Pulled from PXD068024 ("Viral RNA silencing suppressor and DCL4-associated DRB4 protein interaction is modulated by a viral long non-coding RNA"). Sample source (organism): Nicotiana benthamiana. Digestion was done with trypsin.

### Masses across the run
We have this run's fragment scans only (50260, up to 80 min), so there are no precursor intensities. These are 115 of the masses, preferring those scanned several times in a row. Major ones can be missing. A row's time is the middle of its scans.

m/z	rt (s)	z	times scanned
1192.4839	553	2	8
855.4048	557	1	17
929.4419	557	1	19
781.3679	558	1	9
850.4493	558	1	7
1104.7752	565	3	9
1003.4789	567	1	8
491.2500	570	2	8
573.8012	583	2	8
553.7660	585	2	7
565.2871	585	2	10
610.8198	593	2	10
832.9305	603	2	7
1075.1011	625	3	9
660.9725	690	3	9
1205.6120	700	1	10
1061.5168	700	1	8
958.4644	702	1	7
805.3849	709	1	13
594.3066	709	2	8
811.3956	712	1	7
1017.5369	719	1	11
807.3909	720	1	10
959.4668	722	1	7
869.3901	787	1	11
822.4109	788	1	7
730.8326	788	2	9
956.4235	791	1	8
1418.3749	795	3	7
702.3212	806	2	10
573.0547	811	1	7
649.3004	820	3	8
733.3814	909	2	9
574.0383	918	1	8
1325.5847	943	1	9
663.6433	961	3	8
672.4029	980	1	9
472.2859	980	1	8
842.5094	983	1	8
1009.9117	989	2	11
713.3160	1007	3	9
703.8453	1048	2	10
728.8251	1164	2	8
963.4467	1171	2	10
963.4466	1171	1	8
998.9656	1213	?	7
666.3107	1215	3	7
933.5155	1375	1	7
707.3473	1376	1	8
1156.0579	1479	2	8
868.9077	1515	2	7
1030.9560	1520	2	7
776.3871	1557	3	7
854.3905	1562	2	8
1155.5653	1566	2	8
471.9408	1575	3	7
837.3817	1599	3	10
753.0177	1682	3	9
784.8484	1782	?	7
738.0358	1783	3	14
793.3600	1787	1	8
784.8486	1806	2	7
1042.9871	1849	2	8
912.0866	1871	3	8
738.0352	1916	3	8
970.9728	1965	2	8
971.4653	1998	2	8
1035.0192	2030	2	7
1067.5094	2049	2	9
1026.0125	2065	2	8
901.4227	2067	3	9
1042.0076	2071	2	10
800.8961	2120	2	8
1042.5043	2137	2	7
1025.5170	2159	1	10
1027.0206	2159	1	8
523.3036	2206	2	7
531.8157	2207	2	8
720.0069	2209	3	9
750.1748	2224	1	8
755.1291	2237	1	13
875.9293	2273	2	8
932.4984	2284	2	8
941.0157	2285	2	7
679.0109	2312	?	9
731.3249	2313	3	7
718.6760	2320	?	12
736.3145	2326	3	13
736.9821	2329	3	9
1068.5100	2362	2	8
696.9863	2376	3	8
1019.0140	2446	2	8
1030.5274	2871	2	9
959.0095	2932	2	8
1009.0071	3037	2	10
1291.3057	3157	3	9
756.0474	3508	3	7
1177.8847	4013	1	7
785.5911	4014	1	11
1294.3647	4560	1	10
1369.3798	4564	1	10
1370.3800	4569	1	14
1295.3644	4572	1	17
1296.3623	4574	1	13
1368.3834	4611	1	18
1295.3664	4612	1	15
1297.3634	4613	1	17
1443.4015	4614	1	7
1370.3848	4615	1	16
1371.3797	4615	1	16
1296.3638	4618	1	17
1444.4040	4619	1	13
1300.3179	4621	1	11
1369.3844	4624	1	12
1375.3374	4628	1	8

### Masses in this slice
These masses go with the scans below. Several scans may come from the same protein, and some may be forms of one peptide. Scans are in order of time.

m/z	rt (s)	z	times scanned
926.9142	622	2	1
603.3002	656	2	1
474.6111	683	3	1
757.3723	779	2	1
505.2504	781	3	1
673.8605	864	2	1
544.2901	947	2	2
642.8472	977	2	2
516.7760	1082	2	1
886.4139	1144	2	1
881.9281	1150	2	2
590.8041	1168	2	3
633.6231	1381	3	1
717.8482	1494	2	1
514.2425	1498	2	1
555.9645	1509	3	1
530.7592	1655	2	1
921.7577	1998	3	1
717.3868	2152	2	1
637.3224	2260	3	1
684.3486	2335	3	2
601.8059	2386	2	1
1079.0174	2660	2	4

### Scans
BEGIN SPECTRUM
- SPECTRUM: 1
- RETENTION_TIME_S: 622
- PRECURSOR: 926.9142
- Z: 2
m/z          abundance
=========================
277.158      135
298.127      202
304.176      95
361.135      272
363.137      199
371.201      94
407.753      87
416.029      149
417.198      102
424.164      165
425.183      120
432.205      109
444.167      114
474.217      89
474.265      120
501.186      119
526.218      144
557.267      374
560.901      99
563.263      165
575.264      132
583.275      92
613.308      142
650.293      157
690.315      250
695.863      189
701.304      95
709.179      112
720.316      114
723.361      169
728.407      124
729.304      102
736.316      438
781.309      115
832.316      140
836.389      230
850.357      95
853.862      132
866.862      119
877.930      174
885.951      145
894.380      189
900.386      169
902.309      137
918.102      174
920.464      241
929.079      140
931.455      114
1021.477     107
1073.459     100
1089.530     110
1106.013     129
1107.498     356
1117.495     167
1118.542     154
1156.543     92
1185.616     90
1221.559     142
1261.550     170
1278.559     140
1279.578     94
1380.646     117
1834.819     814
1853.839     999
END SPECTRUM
Peptide: SADSLTGNSGNISSNSDAR
Confidence: 90%
Next best: nothing close
Source protein: rRNA-processing protein EFG1 (LOC107789099, A0A1S3ZPN9, Nicotiana tabacum)
Labelled peaks:
- 361.14: b4+
- 417.20: int. DSLT
- 474.22: b5+
- 575.26: b6+
- 690.32: y14++
- 729.30: b8-NH3+
- 736.32: y7+
- 1107.50: y11+
- 1117.50: b12+
- 1221.56: y12+
- 1261.55: y13-NH3+
- 1278.56: y13+

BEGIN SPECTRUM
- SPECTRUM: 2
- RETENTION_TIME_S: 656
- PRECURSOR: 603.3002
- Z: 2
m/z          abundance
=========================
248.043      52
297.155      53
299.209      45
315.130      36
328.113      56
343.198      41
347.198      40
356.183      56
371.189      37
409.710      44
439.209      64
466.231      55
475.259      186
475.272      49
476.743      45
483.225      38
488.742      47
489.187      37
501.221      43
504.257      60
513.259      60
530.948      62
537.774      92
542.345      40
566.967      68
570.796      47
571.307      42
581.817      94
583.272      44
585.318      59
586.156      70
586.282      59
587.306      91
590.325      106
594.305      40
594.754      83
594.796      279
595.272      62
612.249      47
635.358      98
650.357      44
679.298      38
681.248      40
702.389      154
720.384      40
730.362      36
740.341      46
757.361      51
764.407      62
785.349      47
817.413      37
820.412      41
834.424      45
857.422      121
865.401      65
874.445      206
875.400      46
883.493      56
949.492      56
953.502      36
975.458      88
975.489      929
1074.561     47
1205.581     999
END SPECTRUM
Peptide: MVTGDNIQTAR
Confidence: 50%
Next best: MVTGDNLQTAR, 50%
Source protein: Calcium-transporting ATPase (LOC104234274, A0A1U7XGQ0, Nicotiana sylvestris)
Labelled peaks, assuming the first:
- 343.20: int. IQT
- 347.20: y3+
- 475.26: y4+
- 537.77: y10++
- 594.31: parent-H2O++
- 594.80: parent-NH3++
- 702.39: y6+
- 817.41: y7+
- 857.42: y8-NH3+
- 874.45: y8+
- 975.49: y9+
- 1074.56: y10+

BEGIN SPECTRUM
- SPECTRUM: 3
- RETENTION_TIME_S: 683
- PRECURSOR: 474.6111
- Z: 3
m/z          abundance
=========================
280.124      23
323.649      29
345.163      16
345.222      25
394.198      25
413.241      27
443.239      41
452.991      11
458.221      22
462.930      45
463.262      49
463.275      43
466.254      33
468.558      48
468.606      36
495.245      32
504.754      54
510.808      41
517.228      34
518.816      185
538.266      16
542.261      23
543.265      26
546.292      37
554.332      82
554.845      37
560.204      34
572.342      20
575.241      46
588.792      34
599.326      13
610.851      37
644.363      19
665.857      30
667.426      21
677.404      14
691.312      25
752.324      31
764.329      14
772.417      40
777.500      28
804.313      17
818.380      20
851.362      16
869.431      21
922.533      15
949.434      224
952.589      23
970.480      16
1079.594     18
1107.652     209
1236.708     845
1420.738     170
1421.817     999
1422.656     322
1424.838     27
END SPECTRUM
Peptide: GKEAPVERPILGR
Confidence: 90%
Next best: nothing close
Source protein: Obg-like ATPase 1 (LOC104248933, A0A1U7YXY2, Nicotiana sylvestris)
Labelled peaks:
- 345.22: y3+
- 468.61: parent-H2O+++
- 518.82: y9++
- 554.33: y10++
- 922.53: y8-NH3+
- 1107.65: y10+
- 1236.71: y11+
- 1421.82: parent+

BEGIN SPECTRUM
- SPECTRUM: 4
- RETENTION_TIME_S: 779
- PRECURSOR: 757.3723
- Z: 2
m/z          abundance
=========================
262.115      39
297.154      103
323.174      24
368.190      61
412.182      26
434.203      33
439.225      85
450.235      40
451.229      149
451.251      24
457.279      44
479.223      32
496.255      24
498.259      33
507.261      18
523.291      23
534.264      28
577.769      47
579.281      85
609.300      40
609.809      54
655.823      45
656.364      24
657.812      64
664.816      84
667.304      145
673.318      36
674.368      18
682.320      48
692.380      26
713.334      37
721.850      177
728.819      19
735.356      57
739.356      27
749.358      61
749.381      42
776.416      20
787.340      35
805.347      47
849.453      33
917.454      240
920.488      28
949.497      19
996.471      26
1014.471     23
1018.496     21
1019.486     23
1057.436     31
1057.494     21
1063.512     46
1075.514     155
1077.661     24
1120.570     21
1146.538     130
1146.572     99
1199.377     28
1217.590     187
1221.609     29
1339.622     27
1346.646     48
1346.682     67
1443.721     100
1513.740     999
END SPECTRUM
Peptide: APQAAGTIHTDFER
Confidence: 99%
Next best: nothing close
Source protein: Obg-like ATPase 1 (LOC104248933, A0A1U7YXY2, Nicotiana sylvestris)
Labelled peaks:
- 297.15: b3+
- 368.19: b4+
- 434.20: y3-NH3+
- 439.23: b5+
- 451.23: y3+
- 479.22: b6-NH3+
- 496.26: b6+
- 579.28: b7-H2O+
- 609.30: y11++
- 664.82: y12-NH3++
- 667.30: y5+
- 673.32: y12++
- 692.38: b8-H2O+
- 713.33: y13-NH3++
- 721.85: y13++
- 787.34: y6-NH3+
- 917.45: y7+
- 1018.50: y8+
- 1057.49: y9-H2O+
- 1063.51: b11+
- 1075.51: y9+
- 1146.54: y10+
- 1217.59: y11+
- 1339.62: b13+
- 1513.74: parent+

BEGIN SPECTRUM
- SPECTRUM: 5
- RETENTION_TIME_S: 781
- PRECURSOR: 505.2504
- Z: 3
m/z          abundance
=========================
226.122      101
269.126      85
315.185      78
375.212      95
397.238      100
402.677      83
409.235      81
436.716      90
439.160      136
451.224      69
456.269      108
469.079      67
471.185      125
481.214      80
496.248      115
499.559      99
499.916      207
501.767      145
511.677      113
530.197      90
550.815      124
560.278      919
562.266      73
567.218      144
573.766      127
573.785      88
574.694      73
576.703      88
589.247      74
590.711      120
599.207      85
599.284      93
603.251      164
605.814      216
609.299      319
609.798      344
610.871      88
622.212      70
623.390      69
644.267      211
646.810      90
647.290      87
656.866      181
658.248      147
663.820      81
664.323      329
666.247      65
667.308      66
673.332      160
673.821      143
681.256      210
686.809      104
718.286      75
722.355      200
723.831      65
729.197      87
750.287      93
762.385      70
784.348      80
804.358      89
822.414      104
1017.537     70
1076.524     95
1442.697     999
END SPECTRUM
The same neutral mass as scan 4, in a different charge state and at about the same time. Shared peaks include that scan's b6+, y3+, y5+, y11++ and y12++.
Peptide: APQAAGTIHTDFER
Confidence: 99%
Next best: nothing close
Source protein: Obg-like ATPase 1 (LOC104248933, A0A1U7YXY2, Nicotiana sylvestris)
Labelled peaks:
- 226.12: y3++
- 451.22: y3+
- 496.25: b6+
- 573.79: y10++
- 609.30: y11++
- 609.80: y11++ isotope
- 664.32: y12-H2O++
- 667.31: y5+
- 673.33: y12++
- 804.36: y6+
- 1442.70: y13+

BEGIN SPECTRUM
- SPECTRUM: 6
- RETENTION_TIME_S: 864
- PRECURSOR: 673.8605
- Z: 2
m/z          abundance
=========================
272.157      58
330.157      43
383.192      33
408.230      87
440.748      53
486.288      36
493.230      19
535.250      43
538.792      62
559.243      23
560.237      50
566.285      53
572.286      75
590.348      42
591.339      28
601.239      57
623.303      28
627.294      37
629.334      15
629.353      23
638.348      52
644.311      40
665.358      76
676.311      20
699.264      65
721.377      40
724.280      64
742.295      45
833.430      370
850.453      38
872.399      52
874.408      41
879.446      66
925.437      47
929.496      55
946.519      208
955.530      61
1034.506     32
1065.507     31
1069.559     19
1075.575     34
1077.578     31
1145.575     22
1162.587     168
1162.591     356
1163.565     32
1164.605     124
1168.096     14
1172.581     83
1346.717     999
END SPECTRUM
Peptide: ALSELNEDLSKK
Confidence: 99%
Next best: nothing close
Source protein: Uncharacterized protein LOC107818565 isoform X1 (LOC107818565, A0A1S4CGJ2, Nicotiana tabacum)
Labelled peaks:
- 272.16: b3+
- 383.19: b4-H2O+
- 590.35: y5+
- 629.33: y11-H2O++
- 638.35: y11++
- 665.36: parent-NH3++
- 833.43: y7+
- 872.40: b8+
- 929.50: y8-NH3+
- 946.52: y8+
- 1075.58: y9+
- 1145.58: y10-NH3+
- 1162.59: y10+
- 1346.72: parent+

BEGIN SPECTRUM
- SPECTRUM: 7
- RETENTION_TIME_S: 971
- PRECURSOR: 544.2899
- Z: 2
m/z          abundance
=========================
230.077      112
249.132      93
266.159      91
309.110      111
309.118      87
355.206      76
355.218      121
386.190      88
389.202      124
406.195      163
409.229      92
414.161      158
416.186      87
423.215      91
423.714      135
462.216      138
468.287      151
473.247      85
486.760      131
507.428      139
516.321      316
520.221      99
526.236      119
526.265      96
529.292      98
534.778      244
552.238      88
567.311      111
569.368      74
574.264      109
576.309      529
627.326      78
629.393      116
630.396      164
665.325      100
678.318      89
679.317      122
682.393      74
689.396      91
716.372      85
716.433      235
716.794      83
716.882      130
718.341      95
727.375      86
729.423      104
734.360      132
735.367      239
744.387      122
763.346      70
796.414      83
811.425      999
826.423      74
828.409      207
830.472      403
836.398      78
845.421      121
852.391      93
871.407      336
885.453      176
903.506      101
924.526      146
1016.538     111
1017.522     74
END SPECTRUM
Peptide: YLEDVLAHK
Confidence: 50%
Next best: YLEDVIAHK, 50%
Source protein: 60S ribosomal protein L17-1-like (LOC104245568, A0A1U7YC21, Nicotiana sylvestris)
Labelled peaks, assuming the first:
- 266.16: y2-H2O+
- 355.21: y3+
- 406.20: b3+
- 468.29: y4+
- 682.39: y6+
- 811.43: y7+
- 924.53: y8+

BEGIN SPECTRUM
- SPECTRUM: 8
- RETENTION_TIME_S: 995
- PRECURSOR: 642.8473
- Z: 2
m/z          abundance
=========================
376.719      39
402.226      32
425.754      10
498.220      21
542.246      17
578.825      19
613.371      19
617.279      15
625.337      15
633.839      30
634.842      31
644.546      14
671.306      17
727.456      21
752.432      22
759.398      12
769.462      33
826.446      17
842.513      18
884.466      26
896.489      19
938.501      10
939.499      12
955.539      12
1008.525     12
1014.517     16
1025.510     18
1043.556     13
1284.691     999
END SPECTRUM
Peptide: ELSADEIVRPR
Confidence: 60%
Next best: nothing close
Source protein: a variant or close relative of Ubiquitin carboxyl-terminal hydrolase 14 isoform X1 (LOC107812079, A0AC58RTC1, Nicotiana tabacum), if the peptide is right
Labelled peaks:
- 376.72: y6-NH3++
- 498.22: b5-H2O+
- 633.84: parent-H2O++
- 752.43: y6-NH3+
- 769.46: y6+
- 938.50: y8-NH3+
- 955.54: y8+
- 1284.69: parent+

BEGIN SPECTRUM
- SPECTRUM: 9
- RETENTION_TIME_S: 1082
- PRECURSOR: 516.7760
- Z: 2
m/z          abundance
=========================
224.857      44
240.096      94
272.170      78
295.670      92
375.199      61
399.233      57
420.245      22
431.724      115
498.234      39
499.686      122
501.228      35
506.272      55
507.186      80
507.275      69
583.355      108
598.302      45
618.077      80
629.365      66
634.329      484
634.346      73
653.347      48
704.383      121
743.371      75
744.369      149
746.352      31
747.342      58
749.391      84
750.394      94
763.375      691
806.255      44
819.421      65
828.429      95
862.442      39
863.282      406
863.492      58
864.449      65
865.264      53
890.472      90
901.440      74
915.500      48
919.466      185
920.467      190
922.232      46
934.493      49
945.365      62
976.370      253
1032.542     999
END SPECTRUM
Peptide: LGVEQSFPR
Confidence: 95%
Next best: nothing close
Source protein: Late blight resistance protein homolog R1A-10 (LOC104240104, A0A1U7Y1T0, Nicotiana sylvestris)
Labelled peaks:
- 272.17: y2+
- 431.72: y7++
- 506.27: y4+
- 634.33: y5+
- 743.37: b7-H2O+
- 746.35: y6-NH3+
- 763.38: y6+
- 862.44: y7+
- 901.44: y8-H2O+
- 919.47: y8+
- 920.47: y8+ isotope
- 1032.54: parent+

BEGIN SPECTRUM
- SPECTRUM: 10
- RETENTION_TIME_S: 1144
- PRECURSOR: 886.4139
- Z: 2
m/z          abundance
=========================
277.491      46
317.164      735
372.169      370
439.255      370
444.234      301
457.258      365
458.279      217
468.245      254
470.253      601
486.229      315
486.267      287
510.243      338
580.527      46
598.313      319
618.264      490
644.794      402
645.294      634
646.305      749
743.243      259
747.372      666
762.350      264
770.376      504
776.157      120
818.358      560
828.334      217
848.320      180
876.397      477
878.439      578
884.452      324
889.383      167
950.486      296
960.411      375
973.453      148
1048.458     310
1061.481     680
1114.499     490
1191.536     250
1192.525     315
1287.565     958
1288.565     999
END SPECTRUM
Peptide: EELLPETAAGDGEESPK
Confidence: 90%
Next best: nothing close
Source protein: Ubiquitin carboxyl-terminal hydrolase 14 isoform X1 (LOC107812079, A0AC58RTC1, Nicotiana tabacum)
Labelled peaks:
- 646.31: y6+
- 818.36: y8+
- 889.38: y9+
- 960.41: y10+
- 1061.48: y11+
- 1287.57: y13+
- 1288.57: y13+ isotope

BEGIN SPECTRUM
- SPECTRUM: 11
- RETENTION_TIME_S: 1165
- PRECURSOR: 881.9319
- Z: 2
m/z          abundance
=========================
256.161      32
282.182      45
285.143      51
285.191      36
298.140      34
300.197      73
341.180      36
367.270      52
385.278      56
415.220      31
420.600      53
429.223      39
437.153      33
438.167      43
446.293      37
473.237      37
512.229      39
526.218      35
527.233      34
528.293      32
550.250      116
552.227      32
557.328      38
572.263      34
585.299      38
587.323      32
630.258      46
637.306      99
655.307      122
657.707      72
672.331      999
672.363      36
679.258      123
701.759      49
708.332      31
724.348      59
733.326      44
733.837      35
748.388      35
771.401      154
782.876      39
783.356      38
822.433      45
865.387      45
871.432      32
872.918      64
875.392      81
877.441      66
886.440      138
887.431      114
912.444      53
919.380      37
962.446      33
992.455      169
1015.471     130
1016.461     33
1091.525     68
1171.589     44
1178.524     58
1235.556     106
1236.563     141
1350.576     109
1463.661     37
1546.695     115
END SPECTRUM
Peptide: VVTIDGYEDVPANNEK
Confidence: 99%
Next best: nothing close
Source protein: Actinidain (LOC104220565, A0A1U7W549, Nicotiana sylvestris)
Labelled peaks:
- 282.18: b3-H2O+
- 300.20: b3+
- 655.31: y6-NH3+
- 672.33: y6+
- 748.39: b7+
- 771.40: y7+
- 872.92: parent-H2O++
- 877.44: b8+
- 886.44: y8+
- 992.46: b9+
- 1015.47: y9+
- 1091.53: b10+
- 1178.52: y10+
- 1235.56: y11+
- 1236.56: y11+ isotope
- 1350.58: y12+
- 1463.66: y13+
- 1546.70: y14-H2O+

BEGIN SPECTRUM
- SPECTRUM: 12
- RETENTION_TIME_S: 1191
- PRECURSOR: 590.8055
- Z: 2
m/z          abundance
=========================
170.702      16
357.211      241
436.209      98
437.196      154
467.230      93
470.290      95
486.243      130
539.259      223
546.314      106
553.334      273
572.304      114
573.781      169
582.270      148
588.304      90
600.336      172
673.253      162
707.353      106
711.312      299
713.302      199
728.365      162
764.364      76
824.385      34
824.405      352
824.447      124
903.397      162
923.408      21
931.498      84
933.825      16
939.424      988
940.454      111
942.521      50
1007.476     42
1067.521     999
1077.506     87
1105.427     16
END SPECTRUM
Peptide: LKDIEFMER
Confidence: 99%
Next best: nothing close
Source protein: Obg-like ATPase 1 (LOC104248933, A0A1U7YXY2, Nicotiana sylvestris)
Labelled peaks:
- 357.21: b3+
- 470.29: b4+
- 582.27: y4+
- 711.31: y5+
- 824.41: y6+
- 939.42: y7+
- 1067.52: y8+

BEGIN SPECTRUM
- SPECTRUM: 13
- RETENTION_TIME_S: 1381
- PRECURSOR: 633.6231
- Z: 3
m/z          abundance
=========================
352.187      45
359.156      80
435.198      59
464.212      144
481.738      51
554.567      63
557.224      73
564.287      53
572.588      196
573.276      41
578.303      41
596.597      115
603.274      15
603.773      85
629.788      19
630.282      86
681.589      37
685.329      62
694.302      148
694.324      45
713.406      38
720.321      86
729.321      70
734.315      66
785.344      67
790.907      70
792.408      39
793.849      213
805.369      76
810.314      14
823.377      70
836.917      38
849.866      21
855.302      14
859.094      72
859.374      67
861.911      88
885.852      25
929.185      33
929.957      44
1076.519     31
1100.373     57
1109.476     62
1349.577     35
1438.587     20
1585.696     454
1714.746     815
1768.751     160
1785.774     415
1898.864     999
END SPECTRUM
Peptide: LAEQAERYDEMVDAMK
Confidence: 90%
Next best: nothing close
Source protein: 14-3-3 protein 9 (LOC104242376, A0A1U7Y1B7, Nicotiana sylvestris)
Labelled peaks:
- 435.20: int. RYD
- 464.21: y4+
- 603.27: b10++
- 694.32: y6+
- 720.32: y12-H2O++
- 729.32: y12++
- 1585.70: y13+
- 1714.75: y14+
- 1768.75: y15-NH3+
- 1785.77: y15+
- 1898.86: parent+

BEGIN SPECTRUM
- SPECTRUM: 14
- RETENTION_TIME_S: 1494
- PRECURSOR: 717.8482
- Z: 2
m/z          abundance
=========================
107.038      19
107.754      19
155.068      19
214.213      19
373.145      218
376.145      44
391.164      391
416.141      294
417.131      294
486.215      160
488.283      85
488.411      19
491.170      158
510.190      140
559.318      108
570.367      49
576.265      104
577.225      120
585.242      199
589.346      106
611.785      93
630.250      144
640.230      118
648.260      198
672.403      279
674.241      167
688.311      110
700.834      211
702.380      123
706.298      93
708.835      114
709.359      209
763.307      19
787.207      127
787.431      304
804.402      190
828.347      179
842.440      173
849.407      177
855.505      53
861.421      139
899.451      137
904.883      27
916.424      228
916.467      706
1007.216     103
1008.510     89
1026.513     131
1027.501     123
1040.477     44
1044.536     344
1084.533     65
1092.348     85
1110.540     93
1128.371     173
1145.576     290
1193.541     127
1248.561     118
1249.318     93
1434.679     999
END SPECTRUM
Peptide: ASMTQEDLAELAR
Confidence: 99%
Next best: nothing close
Source protein: Presequence protease 1, chloroplastic/mitochondrial-like (LOC104212641, A0A1U7V1K6, Nicotiana sylvestris)
Labelled peaks:
- 391.16: b4+
- 486.22: int. QEDL
- 488.28: y4+
- 559.32: y5+
- 630.25: b6-H2O+
- 648.26: b6+
- 672.40: y6+
- 708.84: parent-H2O++
- 787.43: y7+
- 899.45: y8-NH3+
- 916.47: y8+
- 1026.51: y9-H2O+
- 1027.50: y9-NH3+
- 1044.54: y9+
- 1145.58: y10+
- 1434.68: parent+

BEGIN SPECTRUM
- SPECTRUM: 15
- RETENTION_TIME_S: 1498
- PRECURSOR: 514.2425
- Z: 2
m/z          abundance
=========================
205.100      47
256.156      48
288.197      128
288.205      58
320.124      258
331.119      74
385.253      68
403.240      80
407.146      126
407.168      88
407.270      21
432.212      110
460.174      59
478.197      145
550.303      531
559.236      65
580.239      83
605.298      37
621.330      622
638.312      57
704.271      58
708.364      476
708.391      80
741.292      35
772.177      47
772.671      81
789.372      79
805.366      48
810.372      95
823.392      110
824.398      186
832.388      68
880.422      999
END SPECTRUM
Peptide: FGDVM(diox)EAVK
Confidence: 40%
Next best: nothing close
Source protein: Presequence protease 1, chloroplastic/mitochondrial-like (LOC104212641, A0A1U7V1K6, Nicotiana sylvestris), if the peptide is right
Labelled peaks:
- 205.10: b2+
- 320.12: b3+
- 708.36: y6+
- 805.37: y7-H2O+
- 823.39: y7+
- 880.42: y8+

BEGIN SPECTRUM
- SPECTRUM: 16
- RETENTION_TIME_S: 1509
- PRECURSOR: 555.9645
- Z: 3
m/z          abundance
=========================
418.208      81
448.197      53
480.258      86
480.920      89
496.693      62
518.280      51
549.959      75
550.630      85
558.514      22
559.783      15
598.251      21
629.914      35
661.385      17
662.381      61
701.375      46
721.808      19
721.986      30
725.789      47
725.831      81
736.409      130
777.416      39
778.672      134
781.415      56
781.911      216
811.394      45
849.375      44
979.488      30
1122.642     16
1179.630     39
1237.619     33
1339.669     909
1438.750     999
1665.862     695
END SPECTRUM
Peptide: NIVC(cam)GPGHGISIGSLGK
Confidence: 90%
Next best: nothing close
Source protein: endo-polygalacturonase (LOC104247703, A0A1U7YS84, Nicotiana sylvestris)
Labelled peaks:
- 549.96: parent-H2O+++
- 661.39: y7+
- 1122.64: y12+
- 1179.63: y13+
- 1339.67: y14+
- 1438.75: y15+
- 1665.86: parent+

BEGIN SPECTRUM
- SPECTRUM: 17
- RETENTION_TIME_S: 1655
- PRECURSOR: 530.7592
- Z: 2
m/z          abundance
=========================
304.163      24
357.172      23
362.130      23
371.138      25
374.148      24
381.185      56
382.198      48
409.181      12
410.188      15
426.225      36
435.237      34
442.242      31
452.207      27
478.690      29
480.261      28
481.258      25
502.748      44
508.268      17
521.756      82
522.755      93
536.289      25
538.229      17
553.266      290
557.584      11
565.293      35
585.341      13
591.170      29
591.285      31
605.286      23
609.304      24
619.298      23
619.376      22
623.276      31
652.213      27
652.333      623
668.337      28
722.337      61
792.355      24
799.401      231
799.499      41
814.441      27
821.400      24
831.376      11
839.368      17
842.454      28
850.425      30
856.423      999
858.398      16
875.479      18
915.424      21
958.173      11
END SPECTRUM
Peptide: GFGFVTMSSK
Confidence: 99%
Next best: nothing close
Source protein: 29 kDa ribonucleoprotein A, chloroplastic (Q08935, Nicotiana sylvestris)
Labelled peaks:
- 304.16: int. GFV
- 521.76: parent-H2O++
- 553.27: y5+
- 609.30: b6+
- 652.33: y6+
- 722.34: b7-H2O+
- 799.40: y7+
- 856.42: y8+

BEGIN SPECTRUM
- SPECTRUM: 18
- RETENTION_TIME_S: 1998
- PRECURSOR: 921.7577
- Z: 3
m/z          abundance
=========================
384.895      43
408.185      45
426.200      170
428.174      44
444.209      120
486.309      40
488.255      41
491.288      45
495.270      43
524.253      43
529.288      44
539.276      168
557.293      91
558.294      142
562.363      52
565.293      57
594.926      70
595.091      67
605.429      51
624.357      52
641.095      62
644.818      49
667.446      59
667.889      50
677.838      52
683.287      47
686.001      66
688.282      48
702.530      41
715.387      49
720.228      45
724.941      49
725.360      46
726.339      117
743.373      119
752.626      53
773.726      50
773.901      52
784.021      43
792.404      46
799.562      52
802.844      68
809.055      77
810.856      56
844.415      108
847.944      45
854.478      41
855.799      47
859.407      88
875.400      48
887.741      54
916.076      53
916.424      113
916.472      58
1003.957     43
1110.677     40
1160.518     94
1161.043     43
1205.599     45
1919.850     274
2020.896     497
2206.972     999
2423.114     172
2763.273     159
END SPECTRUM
Peptide: DNLTLWTSDLP(ox)EDAEDAQKGDATNK
Confidence: 35%
Next best: nothing close
Source protein: 14-3-3 protein 9 (LOC104242376, A0A1U7Y1B7, Nicotiana sylvestris), if the peptide is right
Labelled peaks:
- 426.20: b4-H2O+
- 444.21: b4+
- 524.25: y10++
- 539.28: b5-H2O+
- 557.29: b5+
- 725.36: b6-H2O+
- 726.34: b6-NH3+
- 743.37: b6+
- 844.42: b7+
- 859.41: y16++
- 916.08: parent-NH3+++
- 1919.85: y18+
- 2020.90: y19+
- 2206.97: y20+
- 2763.27: parent+

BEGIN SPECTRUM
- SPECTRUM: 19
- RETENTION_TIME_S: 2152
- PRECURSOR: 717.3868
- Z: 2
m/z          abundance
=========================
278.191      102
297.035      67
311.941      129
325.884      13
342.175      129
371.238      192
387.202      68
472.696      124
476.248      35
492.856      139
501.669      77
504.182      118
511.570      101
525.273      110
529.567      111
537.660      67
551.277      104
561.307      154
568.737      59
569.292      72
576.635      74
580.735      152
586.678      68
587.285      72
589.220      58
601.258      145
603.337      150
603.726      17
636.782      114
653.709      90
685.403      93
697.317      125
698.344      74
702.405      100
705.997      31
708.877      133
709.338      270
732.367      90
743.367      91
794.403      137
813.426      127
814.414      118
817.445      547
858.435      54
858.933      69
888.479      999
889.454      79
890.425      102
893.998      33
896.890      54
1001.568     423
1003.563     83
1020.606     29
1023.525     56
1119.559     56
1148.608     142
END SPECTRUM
Peptide: GDLFLADVNTQLK
Confidence: 99%
Next best: nothing close
Source protein: Voltage-dependent anion-selective channel protein (LOC104245035, A0A1U7YI13, Nicotiana sylvestris)
Labelled peaks:
- 603.34: y5+
- 702.41: y6+
- 708.88: parent-NH3++
- 732.37: b7+
- 813.43: b8-H2O+
- 817.45: y7+
- 888.48: y8+
- 1001.57: y9+
- 1148.61: y10+

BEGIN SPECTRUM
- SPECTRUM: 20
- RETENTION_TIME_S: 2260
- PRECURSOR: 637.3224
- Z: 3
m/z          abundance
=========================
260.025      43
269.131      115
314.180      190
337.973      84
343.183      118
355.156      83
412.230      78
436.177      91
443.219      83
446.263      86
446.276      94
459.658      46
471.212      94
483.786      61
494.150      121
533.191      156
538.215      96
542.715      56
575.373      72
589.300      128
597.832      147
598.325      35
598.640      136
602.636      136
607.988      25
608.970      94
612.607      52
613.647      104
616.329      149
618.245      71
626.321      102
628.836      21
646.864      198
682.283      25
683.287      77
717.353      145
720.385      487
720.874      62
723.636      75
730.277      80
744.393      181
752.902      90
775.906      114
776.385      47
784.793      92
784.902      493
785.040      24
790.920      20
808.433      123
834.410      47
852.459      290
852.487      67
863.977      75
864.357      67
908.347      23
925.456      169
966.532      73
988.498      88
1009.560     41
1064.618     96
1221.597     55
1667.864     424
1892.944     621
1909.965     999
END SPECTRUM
Peptide: AGNVEM(ox)VEVIYDKLTGR
Confidence: 99%
Next best: nothing close
Source protein: 29 kDa ribonucleoprotein A, chloroplastic (Q08935, Nicotiana sylvestris)
Labelled peaks:
- 446.28: y4+
- 471.21: b5+
- 613.65: y16+++
- 618.25: b6+
- 646.86: y11++
- 720.39: y12++
- 752.90: y13-CH4SO++
- 775.91: y13-H2O++
- 776.39: y13-NH3++
- 784.90: y13++
- 852.46: y7+
- 1064.62: y9+
- 1221.60: b11+
- 1667.86: y14+
- 1909.97: parent+

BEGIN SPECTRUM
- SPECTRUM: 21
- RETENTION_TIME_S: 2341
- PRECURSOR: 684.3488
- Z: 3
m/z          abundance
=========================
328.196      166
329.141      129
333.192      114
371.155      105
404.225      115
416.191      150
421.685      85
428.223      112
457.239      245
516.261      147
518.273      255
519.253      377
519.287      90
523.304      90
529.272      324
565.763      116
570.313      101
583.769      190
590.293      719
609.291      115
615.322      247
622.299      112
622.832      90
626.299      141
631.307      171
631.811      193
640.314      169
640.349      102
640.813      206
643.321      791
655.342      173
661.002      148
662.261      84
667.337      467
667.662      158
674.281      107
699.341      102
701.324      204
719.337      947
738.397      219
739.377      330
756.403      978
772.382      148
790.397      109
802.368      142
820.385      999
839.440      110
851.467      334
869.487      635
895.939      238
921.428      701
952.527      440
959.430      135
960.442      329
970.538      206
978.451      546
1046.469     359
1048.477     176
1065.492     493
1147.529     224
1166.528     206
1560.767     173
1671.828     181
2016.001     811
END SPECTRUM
Peptide: no reliable match

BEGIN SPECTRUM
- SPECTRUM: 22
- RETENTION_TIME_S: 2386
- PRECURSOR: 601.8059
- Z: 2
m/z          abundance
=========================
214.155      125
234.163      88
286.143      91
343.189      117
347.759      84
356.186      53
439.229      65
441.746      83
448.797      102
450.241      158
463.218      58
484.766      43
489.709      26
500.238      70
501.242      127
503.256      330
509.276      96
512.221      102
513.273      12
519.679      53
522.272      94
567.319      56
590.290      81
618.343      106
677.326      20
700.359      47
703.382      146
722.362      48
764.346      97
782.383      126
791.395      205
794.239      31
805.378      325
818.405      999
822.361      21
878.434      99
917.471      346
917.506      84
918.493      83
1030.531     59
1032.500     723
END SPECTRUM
Peptide: GLDVDSLFISH
Confidence: 99%
Next best: nothing close
Source protein: 60S ribosomal protein L17-1-like (LOC104245568, A0A1U7YC21, Nicotiana sylvestris)
Labelled peaks:
- 286.14: b3+
- 343.19: y6-H2O++
- 356.19: y3+
- 450.24: y8-H2O++
- 463.22: int. DSLF
- 500.24: b5+
- 503.26: y4+
- 700.36: b7+
- 703.38: y6+
- 818.41: y7+
- 917.47: y8+
- 1032.50: y9+

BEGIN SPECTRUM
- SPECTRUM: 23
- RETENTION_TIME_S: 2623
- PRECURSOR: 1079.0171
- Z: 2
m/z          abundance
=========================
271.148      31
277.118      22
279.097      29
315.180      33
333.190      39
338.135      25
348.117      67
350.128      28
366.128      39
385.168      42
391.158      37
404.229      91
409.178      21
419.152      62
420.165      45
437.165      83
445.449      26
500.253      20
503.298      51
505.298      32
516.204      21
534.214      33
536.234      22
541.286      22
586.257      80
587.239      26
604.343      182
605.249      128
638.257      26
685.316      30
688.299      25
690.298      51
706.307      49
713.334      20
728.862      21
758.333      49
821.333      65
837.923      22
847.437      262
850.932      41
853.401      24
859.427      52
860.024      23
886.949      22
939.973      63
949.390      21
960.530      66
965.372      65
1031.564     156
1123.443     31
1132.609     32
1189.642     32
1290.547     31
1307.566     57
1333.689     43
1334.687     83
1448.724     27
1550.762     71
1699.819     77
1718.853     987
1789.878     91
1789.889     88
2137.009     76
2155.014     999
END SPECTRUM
Peptide: unidentified
Some peaks fit a peptide that may have been co-isolated: YDSAPATDGSGTALGWTVAWK [z=2] - b2+ 279.10, y2+ 333.19, b3+ 366.13, y3+ 404.23, b4+ 437.17, y4+ 503.30, y5+ 604.34, b7+ 706.31, b8+ 821.33, y8+ 960.53, y9+ 1031.56, y10+ 1132.61, y11+ 1189.64, y13+ 1333.69, y14+ 1448.72

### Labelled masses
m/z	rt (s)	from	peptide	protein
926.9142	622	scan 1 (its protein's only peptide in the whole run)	SADSLTGNSGNISSNSDAR	rRNA-processing protein EFG1 (A0A1S3ZPN9) (rests on one peptide)
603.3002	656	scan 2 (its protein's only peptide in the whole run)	MVTGDNIQTAR (I or L uncertain)	Calcium-transporting ATPase (A0A1U7XGQ0) (rests on one peptide)
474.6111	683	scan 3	GKEAPVERPILGR	Obg-like ATPase 1 (A0A1U7YXY2)
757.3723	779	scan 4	APQAAGTIHTDFER	Obg-like ATPase 1 (A0A1U7YXY2)
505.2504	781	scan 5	APQAAGTIHTDFER	Obg-like ATPase 1 (A0A1U7YXY2)
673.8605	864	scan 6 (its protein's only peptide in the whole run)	ALSELNEDLSKK	Uncharacterized protein LOC107818565 isoform X1 (A0A1S4CGJ2) (rests on one peptide)
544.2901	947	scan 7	YLEDVLAHK (I or L uncertain)	60S ribosomal protein L17-1-like (A0A1U7YC21)
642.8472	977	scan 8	ELSADEIVRPR (uncertain)	a variant or close relative of Ubiquitin carboxyl-terminal hydrolase 14 isoform X1 (A0AC58RTC1), if the peptide is right
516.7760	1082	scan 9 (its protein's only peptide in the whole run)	LGVEQSFPR	Late blight resistance protein homolog R1A-10 (A0A1U7Y1T0) (rests on one peptide)
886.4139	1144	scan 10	EELLPETAAGDGEESPK	Ubiquitin carboxyl-terminal hydrolase 14 isoform X1 (A0AC58RTC1)
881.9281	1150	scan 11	VVTIDGYEDVPANNEK	Actinidain (A0A1U7W549)
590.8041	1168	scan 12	LKDIEFMER	Obg-like ATPase 1 (A0A1U7YXY2)
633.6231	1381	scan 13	LAEQAERYDEMVDAMK	14-3-3 protein 9 (A0A1U7Y1B7)
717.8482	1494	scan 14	ASMTQEDLAELAR	Presequence protease 1, chloroplastic/mitochondrial-like (A0A1U7V1K6)
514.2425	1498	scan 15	FGDVM(diox)EAVK (only a guess)	Presequence protease 1, chloroplastic/mitochondrial-like (A0A1U7V1K6), if the peptide is right
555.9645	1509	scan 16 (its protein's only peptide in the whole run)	NIVC(cam)GPGHGISIGSLGK	endo-polygalacturonase (A0A1U7YS84) (rests on one peptide)
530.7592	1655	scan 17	GFGFVTMSSK	29 kDa ribonucleoprotein A, chloroplastic (Q08935)
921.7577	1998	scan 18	DNLTLWTSDLP(ox)EDAEDAQKGDATNK (only a guess)	14-3-3 protein 9 (A0A1U7Y1B7), if the peptide is right
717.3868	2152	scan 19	GDLFLADVNTQLK	Voltage-dependent anion-selective channel protein (A0A1U7YI13)
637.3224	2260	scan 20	AGNVEM(ox)VEVIYDKLTGR	29 kDa ribonucleoprotein A, chloroplastic (Q08935)
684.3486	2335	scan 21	not assigned	-
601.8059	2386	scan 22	GLDVDSLFISH	60S ribosomal protein L17-1-like (A0A1U7YC21)
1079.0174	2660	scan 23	not assigned	-

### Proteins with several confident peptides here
- Scans 3, 4, 5 and 12: 3 peptides of Obg-like ATPase 1 (LOC104248933, A0A1U7YXY2, Nicotiana sylvestris). These scans cover residues 8-20, 156-164 and 326-339 of its 394 residues.
- Scans 7 and 22: 2 peptides of 60S ribosomal protein L17-1-like (LOC104245568, A0A1U7YC21, Nicotiana sylvestris). These scans cover residues 47-55 and 107-117 of its 175 residues.
- Scans 17 and 20: 2 peptides of 29 kDa ribonucleoprotein A, chloroplastic (Q08935, Nicotiana sylvestris). These scans cover residues 110-126 and 129-138 of its 273 residues.